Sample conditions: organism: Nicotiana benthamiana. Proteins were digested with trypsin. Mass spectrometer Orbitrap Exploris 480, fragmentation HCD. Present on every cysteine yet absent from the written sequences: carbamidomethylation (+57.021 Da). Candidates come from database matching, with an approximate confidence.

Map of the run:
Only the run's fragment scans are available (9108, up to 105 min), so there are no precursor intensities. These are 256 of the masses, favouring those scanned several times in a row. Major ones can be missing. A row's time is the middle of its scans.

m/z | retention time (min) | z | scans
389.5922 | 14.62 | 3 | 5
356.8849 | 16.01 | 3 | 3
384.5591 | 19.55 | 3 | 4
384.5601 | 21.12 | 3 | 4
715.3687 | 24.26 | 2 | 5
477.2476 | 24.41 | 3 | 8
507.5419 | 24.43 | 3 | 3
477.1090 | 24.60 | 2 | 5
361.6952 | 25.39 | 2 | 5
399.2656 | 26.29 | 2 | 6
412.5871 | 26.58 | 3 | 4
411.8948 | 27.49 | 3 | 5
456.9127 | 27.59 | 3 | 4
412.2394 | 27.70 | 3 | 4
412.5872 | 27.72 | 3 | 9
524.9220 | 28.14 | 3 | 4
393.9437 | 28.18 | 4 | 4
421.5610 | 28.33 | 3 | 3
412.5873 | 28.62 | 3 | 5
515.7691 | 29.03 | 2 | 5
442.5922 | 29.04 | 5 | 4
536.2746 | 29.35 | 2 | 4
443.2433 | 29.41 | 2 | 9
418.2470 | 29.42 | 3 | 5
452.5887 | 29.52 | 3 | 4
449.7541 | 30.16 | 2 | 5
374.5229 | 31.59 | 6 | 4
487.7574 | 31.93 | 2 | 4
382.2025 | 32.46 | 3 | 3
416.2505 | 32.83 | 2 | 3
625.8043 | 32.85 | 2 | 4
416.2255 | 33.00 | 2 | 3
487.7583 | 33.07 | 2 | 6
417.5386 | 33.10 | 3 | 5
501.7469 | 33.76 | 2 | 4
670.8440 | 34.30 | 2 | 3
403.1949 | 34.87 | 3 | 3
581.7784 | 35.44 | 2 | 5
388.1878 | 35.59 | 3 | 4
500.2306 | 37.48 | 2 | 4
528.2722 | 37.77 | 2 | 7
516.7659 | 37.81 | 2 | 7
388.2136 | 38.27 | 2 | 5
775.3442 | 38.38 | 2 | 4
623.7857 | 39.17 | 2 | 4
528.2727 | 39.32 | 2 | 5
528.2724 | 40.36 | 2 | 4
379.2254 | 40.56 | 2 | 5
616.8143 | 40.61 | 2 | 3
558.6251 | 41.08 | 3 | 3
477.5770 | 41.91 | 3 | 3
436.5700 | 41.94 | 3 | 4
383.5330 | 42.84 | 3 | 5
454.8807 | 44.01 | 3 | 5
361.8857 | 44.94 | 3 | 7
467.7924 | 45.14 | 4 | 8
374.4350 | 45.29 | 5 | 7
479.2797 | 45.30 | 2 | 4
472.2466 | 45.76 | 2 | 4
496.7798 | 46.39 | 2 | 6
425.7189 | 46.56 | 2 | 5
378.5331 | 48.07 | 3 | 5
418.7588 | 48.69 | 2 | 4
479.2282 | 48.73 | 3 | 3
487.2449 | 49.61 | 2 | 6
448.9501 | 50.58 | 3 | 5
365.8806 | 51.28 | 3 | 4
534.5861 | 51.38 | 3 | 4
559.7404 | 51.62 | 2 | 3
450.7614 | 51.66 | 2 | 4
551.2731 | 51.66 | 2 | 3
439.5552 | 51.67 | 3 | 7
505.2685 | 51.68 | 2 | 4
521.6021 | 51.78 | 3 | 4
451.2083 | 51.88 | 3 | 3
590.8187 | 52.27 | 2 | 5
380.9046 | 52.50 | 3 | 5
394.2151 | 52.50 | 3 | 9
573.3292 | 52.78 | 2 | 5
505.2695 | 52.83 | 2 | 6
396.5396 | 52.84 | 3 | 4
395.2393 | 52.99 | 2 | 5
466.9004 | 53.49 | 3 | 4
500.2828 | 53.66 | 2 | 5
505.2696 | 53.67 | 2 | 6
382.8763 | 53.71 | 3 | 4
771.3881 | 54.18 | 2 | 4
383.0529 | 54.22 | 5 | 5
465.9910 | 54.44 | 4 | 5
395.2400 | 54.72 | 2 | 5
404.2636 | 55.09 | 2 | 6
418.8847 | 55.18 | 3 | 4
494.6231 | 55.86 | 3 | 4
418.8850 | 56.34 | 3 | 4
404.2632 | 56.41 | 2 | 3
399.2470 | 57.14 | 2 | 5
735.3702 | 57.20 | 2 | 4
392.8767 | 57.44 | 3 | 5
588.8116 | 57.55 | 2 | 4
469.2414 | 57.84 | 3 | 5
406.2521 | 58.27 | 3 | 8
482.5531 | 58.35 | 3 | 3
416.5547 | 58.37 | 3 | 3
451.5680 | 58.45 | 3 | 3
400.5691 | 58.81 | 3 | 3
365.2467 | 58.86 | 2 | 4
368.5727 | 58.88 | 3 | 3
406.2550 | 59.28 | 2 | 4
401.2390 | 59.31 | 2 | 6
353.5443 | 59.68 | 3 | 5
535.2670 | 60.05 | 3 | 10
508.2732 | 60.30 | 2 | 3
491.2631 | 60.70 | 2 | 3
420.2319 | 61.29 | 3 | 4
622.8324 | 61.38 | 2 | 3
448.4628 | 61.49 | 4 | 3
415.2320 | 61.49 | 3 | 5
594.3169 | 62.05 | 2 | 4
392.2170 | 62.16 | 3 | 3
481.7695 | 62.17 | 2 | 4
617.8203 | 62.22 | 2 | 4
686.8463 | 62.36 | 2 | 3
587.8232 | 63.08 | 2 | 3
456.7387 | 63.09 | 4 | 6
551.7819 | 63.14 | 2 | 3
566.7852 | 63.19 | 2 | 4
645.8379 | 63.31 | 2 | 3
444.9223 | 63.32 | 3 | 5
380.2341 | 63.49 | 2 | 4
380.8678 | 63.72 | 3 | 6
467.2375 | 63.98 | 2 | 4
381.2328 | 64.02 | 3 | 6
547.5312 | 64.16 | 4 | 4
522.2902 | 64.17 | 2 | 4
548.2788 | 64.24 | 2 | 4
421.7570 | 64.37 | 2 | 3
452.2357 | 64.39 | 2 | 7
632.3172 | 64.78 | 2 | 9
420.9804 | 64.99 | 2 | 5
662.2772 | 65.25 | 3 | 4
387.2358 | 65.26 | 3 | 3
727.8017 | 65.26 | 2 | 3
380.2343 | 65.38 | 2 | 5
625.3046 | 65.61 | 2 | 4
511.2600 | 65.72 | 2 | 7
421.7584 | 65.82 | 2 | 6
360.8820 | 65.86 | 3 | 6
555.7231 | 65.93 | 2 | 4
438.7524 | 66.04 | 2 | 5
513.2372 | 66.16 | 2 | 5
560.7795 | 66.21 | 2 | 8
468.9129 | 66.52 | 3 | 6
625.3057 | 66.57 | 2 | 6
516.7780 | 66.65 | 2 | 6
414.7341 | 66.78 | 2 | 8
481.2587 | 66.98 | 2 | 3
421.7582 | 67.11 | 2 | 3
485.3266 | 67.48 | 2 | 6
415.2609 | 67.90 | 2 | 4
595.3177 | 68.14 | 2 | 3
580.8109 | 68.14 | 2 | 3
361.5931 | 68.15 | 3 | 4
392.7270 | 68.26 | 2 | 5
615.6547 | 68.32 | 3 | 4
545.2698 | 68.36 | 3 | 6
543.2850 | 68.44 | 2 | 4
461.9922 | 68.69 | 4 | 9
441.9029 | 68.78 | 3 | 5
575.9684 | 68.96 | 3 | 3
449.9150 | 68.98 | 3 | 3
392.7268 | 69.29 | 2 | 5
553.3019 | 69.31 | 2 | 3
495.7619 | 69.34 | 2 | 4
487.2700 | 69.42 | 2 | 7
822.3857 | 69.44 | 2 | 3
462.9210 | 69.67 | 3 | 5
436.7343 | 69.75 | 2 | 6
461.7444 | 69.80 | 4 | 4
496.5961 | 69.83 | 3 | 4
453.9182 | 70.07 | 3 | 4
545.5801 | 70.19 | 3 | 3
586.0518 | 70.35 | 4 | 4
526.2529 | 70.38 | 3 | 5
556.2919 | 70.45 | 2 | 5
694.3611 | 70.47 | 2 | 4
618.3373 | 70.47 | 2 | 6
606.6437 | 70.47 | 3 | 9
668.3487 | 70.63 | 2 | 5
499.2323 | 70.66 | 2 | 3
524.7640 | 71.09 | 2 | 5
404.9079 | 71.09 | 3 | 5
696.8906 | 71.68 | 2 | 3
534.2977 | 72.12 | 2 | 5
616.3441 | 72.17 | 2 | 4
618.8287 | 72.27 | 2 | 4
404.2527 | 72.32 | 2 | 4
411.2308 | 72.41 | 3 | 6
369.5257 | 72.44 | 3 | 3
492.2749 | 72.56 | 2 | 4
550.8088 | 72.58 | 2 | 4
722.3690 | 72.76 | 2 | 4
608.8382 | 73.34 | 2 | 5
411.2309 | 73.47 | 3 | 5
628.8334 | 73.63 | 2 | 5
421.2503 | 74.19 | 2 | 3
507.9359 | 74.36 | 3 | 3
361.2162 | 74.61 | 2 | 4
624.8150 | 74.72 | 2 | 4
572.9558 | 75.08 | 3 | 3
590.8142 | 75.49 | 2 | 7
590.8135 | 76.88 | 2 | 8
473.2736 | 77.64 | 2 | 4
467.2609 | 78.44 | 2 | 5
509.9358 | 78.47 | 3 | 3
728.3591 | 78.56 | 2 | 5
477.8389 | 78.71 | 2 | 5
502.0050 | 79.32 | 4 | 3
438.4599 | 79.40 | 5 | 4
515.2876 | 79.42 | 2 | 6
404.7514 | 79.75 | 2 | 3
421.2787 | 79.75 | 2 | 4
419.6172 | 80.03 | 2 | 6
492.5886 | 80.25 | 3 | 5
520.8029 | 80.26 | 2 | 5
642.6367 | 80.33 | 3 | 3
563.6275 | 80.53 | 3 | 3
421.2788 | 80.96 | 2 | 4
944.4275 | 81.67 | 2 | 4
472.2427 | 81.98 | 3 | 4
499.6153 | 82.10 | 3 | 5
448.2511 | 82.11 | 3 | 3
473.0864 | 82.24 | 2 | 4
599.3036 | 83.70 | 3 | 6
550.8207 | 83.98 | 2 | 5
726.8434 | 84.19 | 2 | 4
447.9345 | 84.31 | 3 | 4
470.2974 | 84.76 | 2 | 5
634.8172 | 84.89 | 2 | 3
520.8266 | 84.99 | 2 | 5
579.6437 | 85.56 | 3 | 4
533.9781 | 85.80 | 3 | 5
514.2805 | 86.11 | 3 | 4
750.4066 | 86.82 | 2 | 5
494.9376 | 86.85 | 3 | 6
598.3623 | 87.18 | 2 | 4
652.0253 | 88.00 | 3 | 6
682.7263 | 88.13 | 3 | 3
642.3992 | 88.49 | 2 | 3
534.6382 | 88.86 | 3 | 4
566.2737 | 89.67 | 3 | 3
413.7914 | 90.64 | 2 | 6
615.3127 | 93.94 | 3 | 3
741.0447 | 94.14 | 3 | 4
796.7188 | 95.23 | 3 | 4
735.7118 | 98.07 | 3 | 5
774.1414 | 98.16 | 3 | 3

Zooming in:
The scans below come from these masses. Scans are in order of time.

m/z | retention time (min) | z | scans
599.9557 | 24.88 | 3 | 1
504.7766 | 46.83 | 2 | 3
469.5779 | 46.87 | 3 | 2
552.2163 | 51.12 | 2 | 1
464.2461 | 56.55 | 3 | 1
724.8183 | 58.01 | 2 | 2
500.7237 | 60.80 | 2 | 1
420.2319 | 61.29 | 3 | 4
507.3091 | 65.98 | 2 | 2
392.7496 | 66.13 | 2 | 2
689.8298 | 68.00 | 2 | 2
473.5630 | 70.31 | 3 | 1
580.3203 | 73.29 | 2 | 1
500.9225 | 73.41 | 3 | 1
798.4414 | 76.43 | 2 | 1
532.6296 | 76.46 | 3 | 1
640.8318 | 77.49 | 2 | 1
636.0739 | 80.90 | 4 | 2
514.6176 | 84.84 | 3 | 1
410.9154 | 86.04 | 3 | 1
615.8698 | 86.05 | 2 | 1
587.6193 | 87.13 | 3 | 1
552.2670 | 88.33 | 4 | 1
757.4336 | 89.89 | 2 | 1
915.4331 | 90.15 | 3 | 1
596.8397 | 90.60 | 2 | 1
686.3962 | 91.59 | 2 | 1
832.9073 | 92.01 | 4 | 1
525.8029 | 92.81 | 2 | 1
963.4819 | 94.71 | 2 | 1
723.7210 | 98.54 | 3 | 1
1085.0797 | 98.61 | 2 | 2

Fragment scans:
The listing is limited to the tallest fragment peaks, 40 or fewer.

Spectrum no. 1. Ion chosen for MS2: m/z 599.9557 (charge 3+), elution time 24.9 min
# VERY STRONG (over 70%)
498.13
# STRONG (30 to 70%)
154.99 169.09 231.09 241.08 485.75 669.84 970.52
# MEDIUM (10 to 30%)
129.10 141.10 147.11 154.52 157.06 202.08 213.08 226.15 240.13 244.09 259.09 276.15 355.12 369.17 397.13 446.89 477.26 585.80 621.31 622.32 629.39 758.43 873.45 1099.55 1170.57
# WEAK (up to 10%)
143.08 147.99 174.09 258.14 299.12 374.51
Best match: EENSPAAEPDEPKKEK
Match confidence: confident, 99%
Peak assignments:
y1	147.11
y2	276.15
y5	629.39
y6	758.43
y7	873.45
y8	970.52
y8(2+)	485.75
y9	1099.55
y10	1170.57
y10(2+)	585.80
y11(2+)	621.31
y12(2+)	669.84
b2	259.09
y1-H2O	129.10
y2-H2O	258.14
b2-H2O	241.08
b3-H2O	355.12
a2	231.09
PAA internal	240.13
PAAE internal	369.17

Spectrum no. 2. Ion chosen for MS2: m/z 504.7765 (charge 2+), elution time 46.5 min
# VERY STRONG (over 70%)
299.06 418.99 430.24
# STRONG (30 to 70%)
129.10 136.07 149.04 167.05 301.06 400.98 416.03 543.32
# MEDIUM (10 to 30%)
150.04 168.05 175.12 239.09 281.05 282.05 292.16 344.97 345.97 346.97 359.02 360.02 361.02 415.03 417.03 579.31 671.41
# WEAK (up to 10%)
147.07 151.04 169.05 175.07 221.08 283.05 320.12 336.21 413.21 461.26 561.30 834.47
Best match: SSYKLPSAR
Match confidence: confident, 99%
Peak assignments:
y1	175.12
y4	430.24
y5	543.32
y6	671.41
y6(2+)	336.21
y7	834.47
y8(2+)	461.26
b2	175.07
b5	579.31
y4-NH3	413.21
b3-H2O	320.12
b5-H2O	561.30
a2	147.07
Y immonium	136.07

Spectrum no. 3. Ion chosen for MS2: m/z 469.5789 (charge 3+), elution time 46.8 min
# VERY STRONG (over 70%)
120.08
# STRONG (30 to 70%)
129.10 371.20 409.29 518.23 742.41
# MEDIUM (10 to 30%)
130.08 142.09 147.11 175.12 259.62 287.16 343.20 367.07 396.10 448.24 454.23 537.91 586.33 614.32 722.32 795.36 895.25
Best match: RDVM[Oxidation]FGVDRPAK
Match confidence: confident, 99%
Peak assignments:
y1	147.11
y5	586.33
y6(2+)	343.20
y7	742.41
b3	371.20
b4	518.23
b4(2+)	259.62
b6	722.32
y1-H2O	129.10
y1-NH3	130.08
b4-CH4SO	454.23
p-CH4SO(3+)	448.24
F immonium	120.08

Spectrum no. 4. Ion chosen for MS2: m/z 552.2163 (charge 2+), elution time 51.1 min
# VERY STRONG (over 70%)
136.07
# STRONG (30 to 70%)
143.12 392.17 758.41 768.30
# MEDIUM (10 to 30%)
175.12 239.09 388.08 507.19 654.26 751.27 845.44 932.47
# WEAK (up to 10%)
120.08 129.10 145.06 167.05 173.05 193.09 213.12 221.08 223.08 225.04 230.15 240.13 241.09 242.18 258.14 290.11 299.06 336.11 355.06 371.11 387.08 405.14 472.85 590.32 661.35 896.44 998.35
Best match: DGYNFDGCR
Match confidence: confident, 99%
Peak assignments:
y1	175.12
y3	392.17
y4	507.19
y5	654.26
y6	768.30
b2	173.05
b3	336.11
a2	145.06
F immonium	120.08
Y immonium	136.07

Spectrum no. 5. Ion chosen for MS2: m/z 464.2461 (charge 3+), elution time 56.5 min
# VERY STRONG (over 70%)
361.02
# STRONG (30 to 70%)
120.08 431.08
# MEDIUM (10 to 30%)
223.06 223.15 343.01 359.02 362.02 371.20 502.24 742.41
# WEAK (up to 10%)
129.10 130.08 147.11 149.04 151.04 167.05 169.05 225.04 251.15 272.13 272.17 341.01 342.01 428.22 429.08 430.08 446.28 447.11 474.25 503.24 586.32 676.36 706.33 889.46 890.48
Relative to scan 3, this peptide measures about 16.00 Da lighter. Recurring here: scan 3's b3, y1, y5 and y7. Moved by the same mass: scan 3's b4 to 502.24, b6 to 706.33.
Best match: RDVMFGVDRPAK
Match confidence: confident, 99%
Peak assignments:
y1	147.11
y5	586.32
y7	742.41
b2	272.13
b3	371.20
b4	502.24
b6	706.33
y1-H2O	129.10
y1-NH3	130.08
GVDR internal	428.22
F immonium	120.08

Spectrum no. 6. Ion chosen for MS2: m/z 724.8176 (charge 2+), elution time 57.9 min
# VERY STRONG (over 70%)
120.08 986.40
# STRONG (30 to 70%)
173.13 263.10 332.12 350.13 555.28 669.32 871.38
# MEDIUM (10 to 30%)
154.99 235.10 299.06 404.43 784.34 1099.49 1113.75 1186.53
Best match: FDSLDSDGGPGPER
Match confidence: confident, 99%
Peak assignments:
y5	555.28
y7	669.32
y8	784.34
y9	871.38
y10	986.40
y11	1099.49
b2	263.10
b3	350.13
b3-H2O	332.12
a2	235.10
F immonium	120.08

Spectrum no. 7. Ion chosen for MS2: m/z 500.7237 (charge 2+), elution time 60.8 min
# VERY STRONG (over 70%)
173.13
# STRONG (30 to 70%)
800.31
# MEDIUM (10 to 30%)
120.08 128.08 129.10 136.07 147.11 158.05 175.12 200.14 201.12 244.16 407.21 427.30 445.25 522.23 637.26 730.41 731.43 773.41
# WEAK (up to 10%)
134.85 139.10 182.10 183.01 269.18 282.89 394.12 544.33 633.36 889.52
Best match: SIYDDMTR
Match confidence: confident, 99%
Peak assignments:
y1	175.12
y3	407.21
y4	522.23
y5	637.26
y6	800.31
b2	201.12
a2	173.13
YDD internal	394.12
Y immonium	136.07

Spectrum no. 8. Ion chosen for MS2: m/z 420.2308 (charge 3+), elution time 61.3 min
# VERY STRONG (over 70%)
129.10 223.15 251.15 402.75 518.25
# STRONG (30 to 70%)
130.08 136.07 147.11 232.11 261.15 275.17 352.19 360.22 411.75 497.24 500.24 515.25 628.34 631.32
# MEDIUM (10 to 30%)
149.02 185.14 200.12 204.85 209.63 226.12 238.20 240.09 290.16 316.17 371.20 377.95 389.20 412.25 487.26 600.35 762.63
Best match: HITYLIEQNK
Match confidence: confident, 99%
Peak assignments:
y1	147.11
y2	261.15
y4	518.25
y5(2+)	316.17
b2	251.15
b3	352.19
b4	515.25
b5	628.34
y1-H2O	129.10
y1-NH3	130.08
y3-H2O	371.20
y4-H2O	500.24
b4-H2O	497.24
a2	223.15
Y immonium	136.07

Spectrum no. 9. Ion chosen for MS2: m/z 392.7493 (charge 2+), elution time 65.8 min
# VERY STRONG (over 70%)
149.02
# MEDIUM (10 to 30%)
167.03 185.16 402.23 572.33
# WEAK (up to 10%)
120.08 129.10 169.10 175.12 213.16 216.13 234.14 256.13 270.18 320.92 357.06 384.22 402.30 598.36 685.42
Best match: VLGLPASK
Match confidence: confident, 99%
Peak assignments:
y2	234.14
y4	402.23
y6	572.33
y7	685.42
b2	213.16
b3	270.18
y1-H2O	129.10
y2-H2O	216.13
y4-H2O	384.22
a2	185.16
PAS internal	256.13

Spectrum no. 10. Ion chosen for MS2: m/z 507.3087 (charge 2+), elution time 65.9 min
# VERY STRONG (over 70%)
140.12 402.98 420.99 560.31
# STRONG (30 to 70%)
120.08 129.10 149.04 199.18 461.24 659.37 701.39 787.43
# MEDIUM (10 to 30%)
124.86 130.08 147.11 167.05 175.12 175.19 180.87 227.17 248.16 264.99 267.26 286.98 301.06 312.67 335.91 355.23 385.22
Best match: LLQVVGGTAR
Match confidence: confident, 99%
Peak assignments:
y1	175.12
y5	461.24
y6	560.31
y7	659.37
y8	787.43
b2	227.17
b3	355.23
y8-H2O(2+)	385.22
a2	199.18

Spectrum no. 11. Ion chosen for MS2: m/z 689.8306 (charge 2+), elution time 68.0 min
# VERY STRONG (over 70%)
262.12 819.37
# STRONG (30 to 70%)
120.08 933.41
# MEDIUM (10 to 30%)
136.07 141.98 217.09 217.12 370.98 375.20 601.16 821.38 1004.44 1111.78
Best match: FNIANPTTGCQR
Match confidence: probable, 90%
Peak assignments:
y7	819.37
y8	933.41
y9	1004.44
b2	262.12
b3	375.20
F immonium	120.08

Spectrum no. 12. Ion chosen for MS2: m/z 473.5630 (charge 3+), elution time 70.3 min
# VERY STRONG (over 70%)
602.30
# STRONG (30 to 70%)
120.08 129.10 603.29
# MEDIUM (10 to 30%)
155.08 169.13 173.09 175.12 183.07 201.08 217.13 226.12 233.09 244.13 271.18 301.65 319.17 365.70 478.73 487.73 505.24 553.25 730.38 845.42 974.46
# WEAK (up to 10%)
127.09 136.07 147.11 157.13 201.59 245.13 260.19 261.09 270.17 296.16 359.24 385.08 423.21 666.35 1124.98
Best match: EALMEDKPWGSR
Match confidence: confident, 99%
Peak assignments:
y1	175.12
y3	319.17
y4	505.24
y5	602.30
y5(2+)	301.65
y6	730.38
y6(2+)	365.70
y7	845.42
y7(2+)	423.21
y8	974.46
y8(2+)	487.73
y9(2+)	553.25
b2	201.08
y8-H2O(2+)	478.73
b2-H2O	183.07
b3-H2O	296.16
a2	173.09
ME-CO internal	233.09
DK internal	244.13
ME internal	261.09

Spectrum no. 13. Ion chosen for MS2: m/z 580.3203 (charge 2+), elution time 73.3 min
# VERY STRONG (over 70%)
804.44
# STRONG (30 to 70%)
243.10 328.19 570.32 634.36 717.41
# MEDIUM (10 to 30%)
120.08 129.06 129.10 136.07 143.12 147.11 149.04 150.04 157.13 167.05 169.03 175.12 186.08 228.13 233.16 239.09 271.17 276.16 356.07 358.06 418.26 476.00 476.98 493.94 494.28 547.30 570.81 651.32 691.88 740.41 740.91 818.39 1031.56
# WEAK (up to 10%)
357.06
Best match: GAGGISGIETGIK
Match confidence: confident, 99%
Peak assignments:
y1	147.11
y4	418.26
y5	547.30
y7	717.41
y8	804.44
y11	1031.56
b2	129.06
b3	186.08
b4	243.10
y1-H2O	129.10
GGI internal	228.13

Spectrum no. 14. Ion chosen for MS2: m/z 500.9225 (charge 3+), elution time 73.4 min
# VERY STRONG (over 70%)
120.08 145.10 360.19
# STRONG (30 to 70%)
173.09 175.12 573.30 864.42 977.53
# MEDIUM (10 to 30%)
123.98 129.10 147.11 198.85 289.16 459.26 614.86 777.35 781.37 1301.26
Best match: TAVDHLSGFNVANR
Match confidence: confident, 99%
Peak assignments:
y1	175.12
y2	289.16
y3	360.19
y4	459.26
y5	573.30
y8	864.42
b2	173.09
a2	145.10
F immonium	120.08

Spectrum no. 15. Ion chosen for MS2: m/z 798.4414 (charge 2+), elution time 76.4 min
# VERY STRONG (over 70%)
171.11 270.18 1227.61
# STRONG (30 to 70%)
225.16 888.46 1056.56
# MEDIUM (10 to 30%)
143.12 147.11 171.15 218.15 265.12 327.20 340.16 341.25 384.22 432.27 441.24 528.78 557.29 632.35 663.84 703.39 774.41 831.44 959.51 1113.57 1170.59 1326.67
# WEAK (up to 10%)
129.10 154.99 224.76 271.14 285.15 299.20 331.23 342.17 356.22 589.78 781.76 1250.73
Best match: VAVVGGGPAGGAAAETLAK
Match confidence: confident, 99%
Peak assignments:
y1	147.11
y2	218.15
y3	331.23
y4	432.27
y6	632.35
y7	703.39
y8	774.41
y9	831.44
y10	888.46
y11	959.51
y12	1056.56
y12(2+)	528.78
y13	1113.57
y13(2+)	557.29
y14	1170.59
y15	1227.61
y16	1326.67
y16(2+)	663.84
b2	171.11
b3	270.18
y1-H2O	129.10
a2	143.12
AVVG internal	327.20

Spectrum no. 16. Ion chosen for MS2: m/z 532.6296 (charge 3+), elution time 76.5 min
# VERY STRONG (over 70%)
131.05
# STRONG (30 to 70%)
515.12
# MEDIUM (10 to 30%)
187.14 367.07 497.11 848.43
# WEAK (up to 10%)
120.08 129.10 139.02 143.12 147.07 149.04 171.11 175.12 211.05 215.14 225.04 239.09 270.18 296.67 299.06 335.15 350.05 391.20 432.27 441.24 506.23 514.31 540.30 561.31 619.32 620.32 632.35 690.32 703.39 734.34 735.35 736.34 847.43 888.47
The same neutral mass as scan 15, in a different charge state and at about the same time. Shared peaks include scan 15's b2, b3, y4, y6, y7 and y10.
Best match: VAVVGGGPAGGAAAETLAK
Match confidence: probable, 90%
Peak assignments:
y4	432.27
y5	561.31
y6	632.35
y7	703.39
y10	888.47
b2	171.11
b3	270.18
b7	540.30
y1-H2O	129.10
a2	143.12

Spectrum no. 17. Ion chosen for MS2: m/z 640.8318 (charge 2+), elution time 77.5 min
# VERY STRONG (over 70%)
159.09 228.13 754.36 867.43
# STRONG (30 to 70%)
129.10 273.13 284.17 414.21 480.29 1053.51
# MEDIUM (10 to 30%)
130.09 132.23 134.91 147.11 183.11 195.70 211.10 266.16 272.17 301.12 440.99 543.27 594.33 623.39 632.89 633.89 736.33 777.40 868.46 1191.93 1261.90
Best match: INWICNPVHK
Match confidence: likely, 75%
Close rivals: INWLCNPVHK [unlikely, 20%]
Peak assignments, assuming the first:
y1	147.11
y2	284.17
y4	480.29
y5	594.33
y6	754.36
y7	867.43
y8	1053.51
b2	228.13
b3	414.21
y1-H2O	129.10
y1-NH3	130.09
y2-H2O	266.16
b2-NH3	211.10
W immonium	159.09

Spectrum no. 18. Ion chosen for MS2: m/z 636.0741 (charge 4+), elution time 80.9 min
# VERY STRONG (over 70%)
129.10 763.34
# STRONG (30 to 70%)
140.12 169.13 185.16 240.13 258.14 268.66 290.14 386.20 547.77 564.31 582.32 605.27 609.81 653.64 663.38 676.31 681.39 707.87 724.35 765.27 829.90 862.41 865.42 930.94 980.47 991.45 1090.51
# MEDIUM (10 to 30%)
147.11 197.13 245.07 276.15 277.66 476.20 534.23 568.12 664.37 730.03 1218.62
Best match: EKQPVVMADEPVKVEVSAAEEEK
Match confidence: confident, 99%
Peak assignments:
y1	147.11
y2	276.15
y4	534.23
y5	605.27
y6	676.31
y7	763.34
y8	862.41
y9	991.45
y10	1090.51
y11	1218.62
y11(2+)	609.81
y13(2+)	707.87
y15(2+)	829.90
y16(2+)	865.42
y17(2+)	930.94
y18(2+)	980.47
b2	258.14
b3	386.20
b5	582.32
y1-H2O	129.10
b2-H2O	240.13
b5-H2O	564.31
b6-H2O	663.38
PV-CO internal	169.13
PV internal	197.13
DE internal	245.07

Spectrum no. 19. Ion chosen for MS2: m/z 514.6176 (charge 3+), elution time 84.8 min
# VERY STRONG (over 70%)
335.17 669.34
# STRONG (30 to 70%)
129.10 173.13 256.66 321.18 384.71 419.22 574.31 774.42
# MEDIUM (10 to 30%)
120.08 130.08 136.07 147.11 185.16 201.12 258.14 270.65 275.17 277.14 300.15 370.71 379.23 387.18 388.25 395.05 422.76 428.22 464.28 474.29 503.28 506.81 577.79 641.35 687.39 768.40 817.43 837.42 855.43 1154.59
Best match: HRVFEVSLADLQK
Match confidence: confident, 99%
Peak assignments:
y1	147.11
y2	275.17
y3	388.25
y4	503.28
y5	574.31
y6	687.39
y7	774.42
b4(2+)	270.65
b5	669.34
b5(2+)	335.17
b6	768.40
b6(2+)	384.71
b7	855.43
b7(2+)	428.22
b10	1154.59
b10(2+)	577.79
y1-H2O	129.10
y1-NH3	130.08
y2-NH3	258.14
b2-NH3	277.14
b7-H2O	837.42
b7-H2O(2+)	419.22
a5	641.35
SL-CO internal	173.13
SL internal	201.12
LAD internal	300.15
SLAD internal	387.18
F immonium	120.08

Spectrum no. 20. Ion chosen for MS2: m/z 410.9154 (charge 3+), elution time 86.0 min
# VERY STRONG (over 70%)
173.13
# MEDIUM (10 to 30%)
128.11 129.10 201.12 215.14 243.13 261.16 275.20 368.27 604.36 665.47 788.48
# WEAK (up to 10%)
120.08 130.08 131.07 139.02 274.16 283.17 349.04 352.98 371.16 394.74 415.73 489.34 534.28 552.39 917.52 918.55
Best match: TVLEALDTLKK
Match confidence: confident, 99%
Peak assignments:
y2	275.20
y4	489.34
y5	604.36
y7	788.48
y7(2+)	394.74
y8	917.52
b2	201.12
y1-H2O	129.10
y1-NH3	130.08
a2	173.13
TL internal	215.14
LE internal	243.13

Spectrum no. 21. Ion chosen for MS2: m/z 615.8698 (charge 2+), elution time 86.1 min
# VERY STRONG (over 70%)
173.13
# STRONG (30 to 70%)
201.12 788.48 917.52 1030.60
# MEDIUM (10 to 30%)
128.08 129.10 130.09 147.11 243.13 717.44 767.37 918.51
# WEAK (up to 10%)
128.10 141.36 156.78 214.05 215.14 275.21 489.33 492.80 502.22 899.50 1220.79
Same neutral mass as scan 20, at another charge and at about the same time. Recurring here: scan 20's b2, y2, y4, y7 and y8.
Best match: TVLEALDTLKK
Match confidence: confident, 99%
Peak assignments:
y1	147.11
y2	275.21
y4	489.33
y6	717.44
y7	788.48
y8	917.52
y9	1030.60
b2	201.12
y1-H2O	129.10
y1-NH3	130.09
a2	173.13
TL internal	215.14
LE internal	243.13

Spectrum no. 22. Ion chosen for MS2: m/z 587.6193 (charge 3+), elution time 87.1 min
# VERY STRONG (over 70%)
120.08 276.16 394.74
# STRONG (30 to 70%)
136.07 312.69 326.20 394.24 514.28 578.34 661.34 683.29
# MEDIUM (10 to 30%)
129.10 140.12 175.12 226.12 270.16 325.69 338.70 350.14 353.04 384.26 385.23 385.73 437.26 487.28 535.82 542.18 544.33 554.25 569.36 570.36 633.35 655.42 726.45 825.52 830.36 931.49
Best match: M[Oxidation]RPIFVGNFEYDTR
Match confidence: probable, 90%
Peak assignments:
y1	175.12
y2	276.16
y4	554.25
y5	683.29
y6	830.36
b4	514.28
b5	661.34
b8	931.49
a5	633.35
F immonium	120.08
Y immonium	136.07

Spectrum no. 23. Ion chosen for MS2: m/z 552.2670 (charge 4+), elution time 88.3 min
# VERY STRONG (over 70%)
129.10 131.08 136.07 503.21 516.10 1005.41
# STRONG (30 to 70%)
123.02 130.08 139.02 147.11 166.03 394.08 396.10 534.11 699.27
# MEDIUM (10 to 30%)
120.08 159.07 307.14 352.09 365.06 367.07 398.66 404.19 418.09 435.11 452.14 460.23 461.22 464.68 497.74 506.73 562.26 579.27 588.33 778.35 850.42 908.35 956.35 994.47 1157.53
Best match: SAYEKLDEIYGSFDKPSEK
Match confidence: confident, 99%
Peak assignments:
y1	147.11
y4	460.23
y5	588.33
y7	850.42
y9	994.47
y9(2+)	497.74
y10	1157.53
b2	159.07
b5	579.27
b7(2+)	404.19
y1-H2O	129.10
y1-NH3	130.08
a2	131.08
F immonium	120.08
Y immonium	136.07

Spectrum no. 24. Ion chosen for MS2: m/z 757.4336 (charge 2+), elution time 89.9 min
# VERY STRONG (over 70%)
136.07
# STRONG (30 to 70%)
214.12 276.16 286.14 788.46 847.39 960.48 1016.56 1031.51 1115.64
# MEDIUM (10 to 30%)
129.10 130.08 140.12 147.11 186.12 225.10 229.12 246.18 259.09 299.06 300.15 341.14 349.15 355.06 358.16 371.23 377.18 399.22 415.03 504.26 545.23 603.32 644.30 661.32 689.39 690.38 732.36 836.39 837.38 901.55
Best match: VGEIVDIVGLKDTR
Match confidence: confident, 99%
Peak assignments:
y2	276.16
y6	689.39
y7	788.46
y8	901.55
y9	1016.56
y10	1115.64
b3	286.14
b4	399.22
a2	129.10
a4	371.23
GEI internal	300.15

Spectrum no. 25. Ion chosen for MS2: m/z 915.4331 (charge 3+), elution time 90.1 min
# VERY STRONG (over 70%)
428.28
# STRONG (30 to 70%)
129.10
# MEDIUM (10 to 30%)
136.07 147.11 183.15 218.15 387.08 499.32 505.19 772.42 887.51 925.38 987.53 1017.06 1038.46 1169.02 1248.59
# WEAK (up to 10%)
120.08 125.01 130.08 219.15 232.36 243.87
Best match: EYKPEYDIVSNASCTTNCLAPLAK
Match confidence: probable, 90%
Peak assignments:
y1	147.11
y2	218.15
y4	428.28
y5	499.32
y7	772.42
y9	987.53
y11	1248.59
b7	925.38
b8	1038.46
y1-H2O	129.10
y1-NH3	130.08
PEYD internal	505.19
Y immonium	136.07

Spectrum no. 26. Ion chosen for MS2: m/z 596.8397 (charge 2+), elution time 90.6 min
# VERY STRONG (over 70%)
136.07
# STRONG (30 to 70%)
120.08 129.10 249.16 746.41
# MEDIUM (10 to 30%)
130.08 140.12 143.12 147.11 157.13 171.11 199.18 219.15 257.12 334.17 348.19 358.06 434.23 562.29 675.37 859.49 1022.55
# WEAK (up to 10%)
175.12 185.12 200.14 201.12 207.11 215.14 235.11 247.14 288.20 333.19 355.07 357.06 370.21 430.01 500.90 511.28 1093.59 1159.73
Best match: VAYIALQTWK
Match confidence: confident, 99%
Peak assignments:
y1	147.11
y2	333.19
y3	434.23
y4	562.29
y5	675.37
y6	746.41
y7	859.49
y8	1022.55
y9	1093.59
b2	171.11
b3	334.17
y1-H2O	129.10
y1-NH3	130.08
a2	143.12
IA-CO internal	157.13
IA internal	185.12
AY-CO internal	207.11
AY internal	235.11
AYI internal	348.19
Y immonium	136.07

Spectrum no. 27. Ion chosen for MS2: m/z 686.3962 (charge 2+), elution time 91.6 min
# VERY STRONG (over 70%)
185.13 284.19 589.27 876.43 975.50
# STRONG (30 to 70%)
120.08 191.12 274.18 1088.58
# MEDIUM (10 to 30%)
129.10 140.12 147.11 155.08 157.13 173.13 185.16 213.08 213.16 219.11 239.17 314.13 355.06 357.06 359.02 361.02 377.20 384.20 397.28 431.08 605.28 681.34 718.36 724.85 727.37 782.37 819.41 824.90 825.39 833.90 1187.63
Best match: IAVIVGTITDDVR
Match confidence: confident, 99%
Peak assignments:
y2	274.18
y5	605.28
y6	718.36
y7	819.41
y8	876.43
y9	975.50
y10	1088.58
b2	185.13
b3	284.19
b4	397.28
a2	157.13
VI-CO internal	185.16
VI internal	213.16

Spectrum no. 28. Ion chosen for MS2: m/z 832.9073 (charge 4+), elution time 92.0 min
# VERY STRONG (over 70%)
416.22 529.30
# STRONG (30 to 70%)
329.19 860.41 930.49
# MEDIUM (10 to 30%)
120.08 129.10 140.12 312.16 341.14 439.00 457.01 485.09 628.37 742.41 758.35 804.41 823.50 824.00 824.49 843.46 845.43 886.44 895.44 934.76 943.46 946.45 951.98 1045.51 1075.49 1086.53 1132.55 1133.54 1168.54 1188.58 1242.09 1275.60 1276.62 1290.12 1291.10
Best match: VFDREGLEELSKEGVTLM[Oxidation]M[Oxidation]SDSTNVLSPGR
Match confidence: confident, 99%
Peak assignments:
y3	329.19
y4	416.22
y5	529.30
y6	628.37
y7	742.41
y8	843.46
y9	930.49
y10	1045.51
y11	1132.55
b8	946.45
b9	1075.49
b10	1188.58
b11	1275.60
b16(2+)	895.44
b17(2+)	951.98
y3-NH3	312.16
b13-NH3(2+)	758.35
b16-H2O(2+)	886.44
b17-NH3(2+)	943.46
b20-H2O(2+)	1133.54
F immonium	120.08

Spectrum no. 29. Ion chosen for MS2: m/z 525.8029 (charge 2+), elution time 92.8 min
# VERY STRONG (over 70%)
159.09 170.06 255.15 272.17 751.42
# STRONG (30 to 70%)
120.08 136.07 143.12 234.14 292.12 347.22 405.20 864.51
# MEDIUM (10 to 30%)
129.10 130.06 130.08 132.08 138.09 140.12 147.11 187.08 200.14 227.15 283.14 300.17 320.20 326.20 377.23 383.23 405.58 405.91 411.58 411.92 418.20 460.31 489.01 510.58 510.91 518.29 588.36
Best match: WLYQILSK
Match confidence: confident, 99%
Peak assignments:
y1	147.11
y2	234.14
y3	347.22
y4	460.31
y5	588.36
y6	751.42
y7	864.51
b2	300.17
y1-H2O	129.10
y1-NH3	130.08
a2	272.17
YQ internal	292.12
LYQI internal	518.29
Y immonium	136.07
W immonium	159.09

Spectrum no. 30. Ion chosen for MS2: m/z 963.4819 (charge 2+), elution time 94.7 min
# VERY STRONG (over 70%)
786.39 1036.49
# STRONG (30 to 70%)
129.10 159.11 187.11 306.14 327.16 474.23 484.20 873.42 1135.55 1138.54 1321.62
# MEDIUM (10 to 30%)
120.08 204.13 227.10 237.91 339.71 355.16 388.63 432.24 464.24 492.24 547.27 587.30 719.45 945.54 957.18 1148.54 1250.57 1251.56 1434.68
Best match: SVTGFLADVYSPAADEVGK
Match confidence: confident, 99%
Peak assignments:
y2	204.13
y4	432.24
y5	547.27
y8	786.39
y9	873.42
y10	1036.49
y11	1135.55
y12	1250.57
y13	1321.62
y14	1434.68
b2	187.11
b5	492.24
y1-H2O	129.10
b4-H2O	327.16
b5-H2O	474.23
b6-H2O	587.30
a2	159.11
TGF internal	306.14
PAAD internal	355.16
PAADE internal	484.20
F immonium	120.08

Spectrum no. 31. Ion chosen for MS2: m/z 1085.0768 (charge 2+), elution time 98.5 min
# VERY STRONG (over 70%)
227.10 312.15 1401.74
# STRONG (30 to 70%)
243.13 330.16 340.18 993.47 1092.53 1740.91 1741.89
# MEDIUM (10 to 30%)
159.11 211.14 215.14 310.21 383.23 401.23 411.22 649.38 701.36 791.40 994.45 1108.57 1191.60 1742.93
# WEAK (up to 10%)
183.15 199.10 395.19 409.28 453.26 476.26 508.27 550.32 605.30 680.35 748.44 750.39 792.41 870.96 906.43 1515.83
Best match: IESVPELPLVVSDSVESIEK
Match confidence: confident, 99%
Peak assignments:
y4	476.26
y5	605.30
y7	791.40
y8	906.43
y9	993.47
y10	1092.53
y11	1191.60
y13	1401.74
y13(2+)	701.36
y16	1740.91
y16(2+)	870.96
b2	243.13
b3	330.16
b3-H2O	312.15
b4-H2O	411.22
b5-H2O	508.27
b7-H2O	750.39
a2	215.14
LP-CO internal	183.15
PE-CO internal	199.10
LP internal	211.14
PE internal	227.10
PLV internal	310.21
PEL internal	340.18
PLVV internal	409.28
PELPL internal	550.32
PELPLV internal	649.38

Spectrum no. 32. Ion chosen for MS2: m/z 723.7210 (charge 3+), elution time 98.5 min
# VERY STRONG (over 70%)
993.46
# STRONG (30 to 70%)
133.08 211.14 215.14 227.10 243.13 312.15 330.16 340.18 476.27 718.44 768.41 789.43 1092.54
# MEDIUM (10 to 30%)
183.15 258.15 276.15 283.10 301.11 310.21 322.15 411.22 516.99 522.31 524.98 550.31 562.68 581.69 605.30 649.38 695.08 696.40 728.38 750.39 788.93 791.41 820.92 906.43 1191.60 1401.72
Same neutral mass as scan 31, at another charge and at about the same time. Recurring here: that scan's y4, y5, y7, y8, y9, y10, y11 and y13.
Best match: IESVPELPLVVSDSVESIEK
Match confidence: confident, 99%
Peak assignments:
y2	276.15
y4	476.27
y5	605.30
y7	791.41
y8	906.43
y9	993.46
y10	1092.54
y11	1191.60
y13	1401.72
b2	243.13
b3	330.16
b7	768.41
b3-H2O	312.15
b4-H2O	411.22
b7-H2O	750.39
a2	215.14
LP-CO internal	183.15
LP internal	211.14
PE internal	227.10
PLV internal	310.21
PEL internal	340.18
PELPL internal	550.31

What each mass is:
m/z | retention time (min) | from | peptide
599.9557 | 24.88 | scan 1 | EENSPAAEPDEPKKEK
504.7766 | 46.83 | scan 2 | SSYKLPSAR
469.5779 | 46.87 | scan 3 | RDVM[Oxidation]FGVDRPAK
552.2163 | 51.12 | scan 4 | DGYNFDGCR
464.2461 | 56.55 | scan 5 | RDVMFGVDRPAK
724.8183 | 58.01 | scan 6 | FDSLDSDGGPGPER
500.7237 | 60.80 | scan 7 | SIYDDMTR
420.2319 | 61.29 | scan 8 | HITYLIEQNK
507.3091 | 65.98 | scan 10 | LLQVVGGTAR
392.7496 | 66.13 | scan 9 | VLGLPASK
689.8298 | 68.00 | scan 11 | FNIANPTTGCQR
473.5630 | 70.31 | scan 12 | EALMEDKPWGSR
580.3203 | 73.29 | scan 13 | GAGGISGIETGIK
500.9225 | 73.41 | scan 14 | TAVDHLSGFNVANR
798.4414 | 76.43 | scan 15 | VAVVGGGPAGGAAAETLAK
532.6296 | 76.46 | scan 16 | VAVVGGGPAGGAAAETLAK
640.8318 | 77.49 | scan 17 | INWICNPVHK (I or L uncertain)
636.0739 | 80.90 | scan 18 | EKQPVVMADEPVKVEVSAAEEEK
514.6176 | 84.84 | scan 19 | HRVFEVSLADLQK
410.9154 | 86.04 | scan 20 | TVLEALDTLKK
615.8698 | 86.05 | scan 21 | TVLEALDTLKK
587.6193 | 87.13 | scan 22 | M[Oxidation]RPIFVGNFEYDTR
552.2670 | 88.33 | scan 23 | SAYEKLDEIYGSFDKPSEK
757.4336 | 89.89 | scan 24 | VGEIVDIVGLKDTR
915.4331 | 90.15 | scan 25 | EYKPEYDIVSNASCTTNCLAPLAK
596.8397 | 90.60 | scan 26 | VAYIALQTWK
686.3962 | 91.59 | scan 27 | IAVIVGTITDDVR
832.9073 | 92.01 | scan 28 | VFDREGLEELSKEGVTLM[Oxidation]M[Oxidation]SDSTNVLSPGR
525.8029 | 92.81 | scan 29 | WLYQILSK
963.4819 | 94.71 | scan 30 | SVTGFLADVYSPAADEVGK
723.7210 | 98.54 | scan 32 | IESVPELPLVVSDSVESIEK
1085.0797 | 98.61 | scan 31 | IESVPELPLVVSDSVESIEK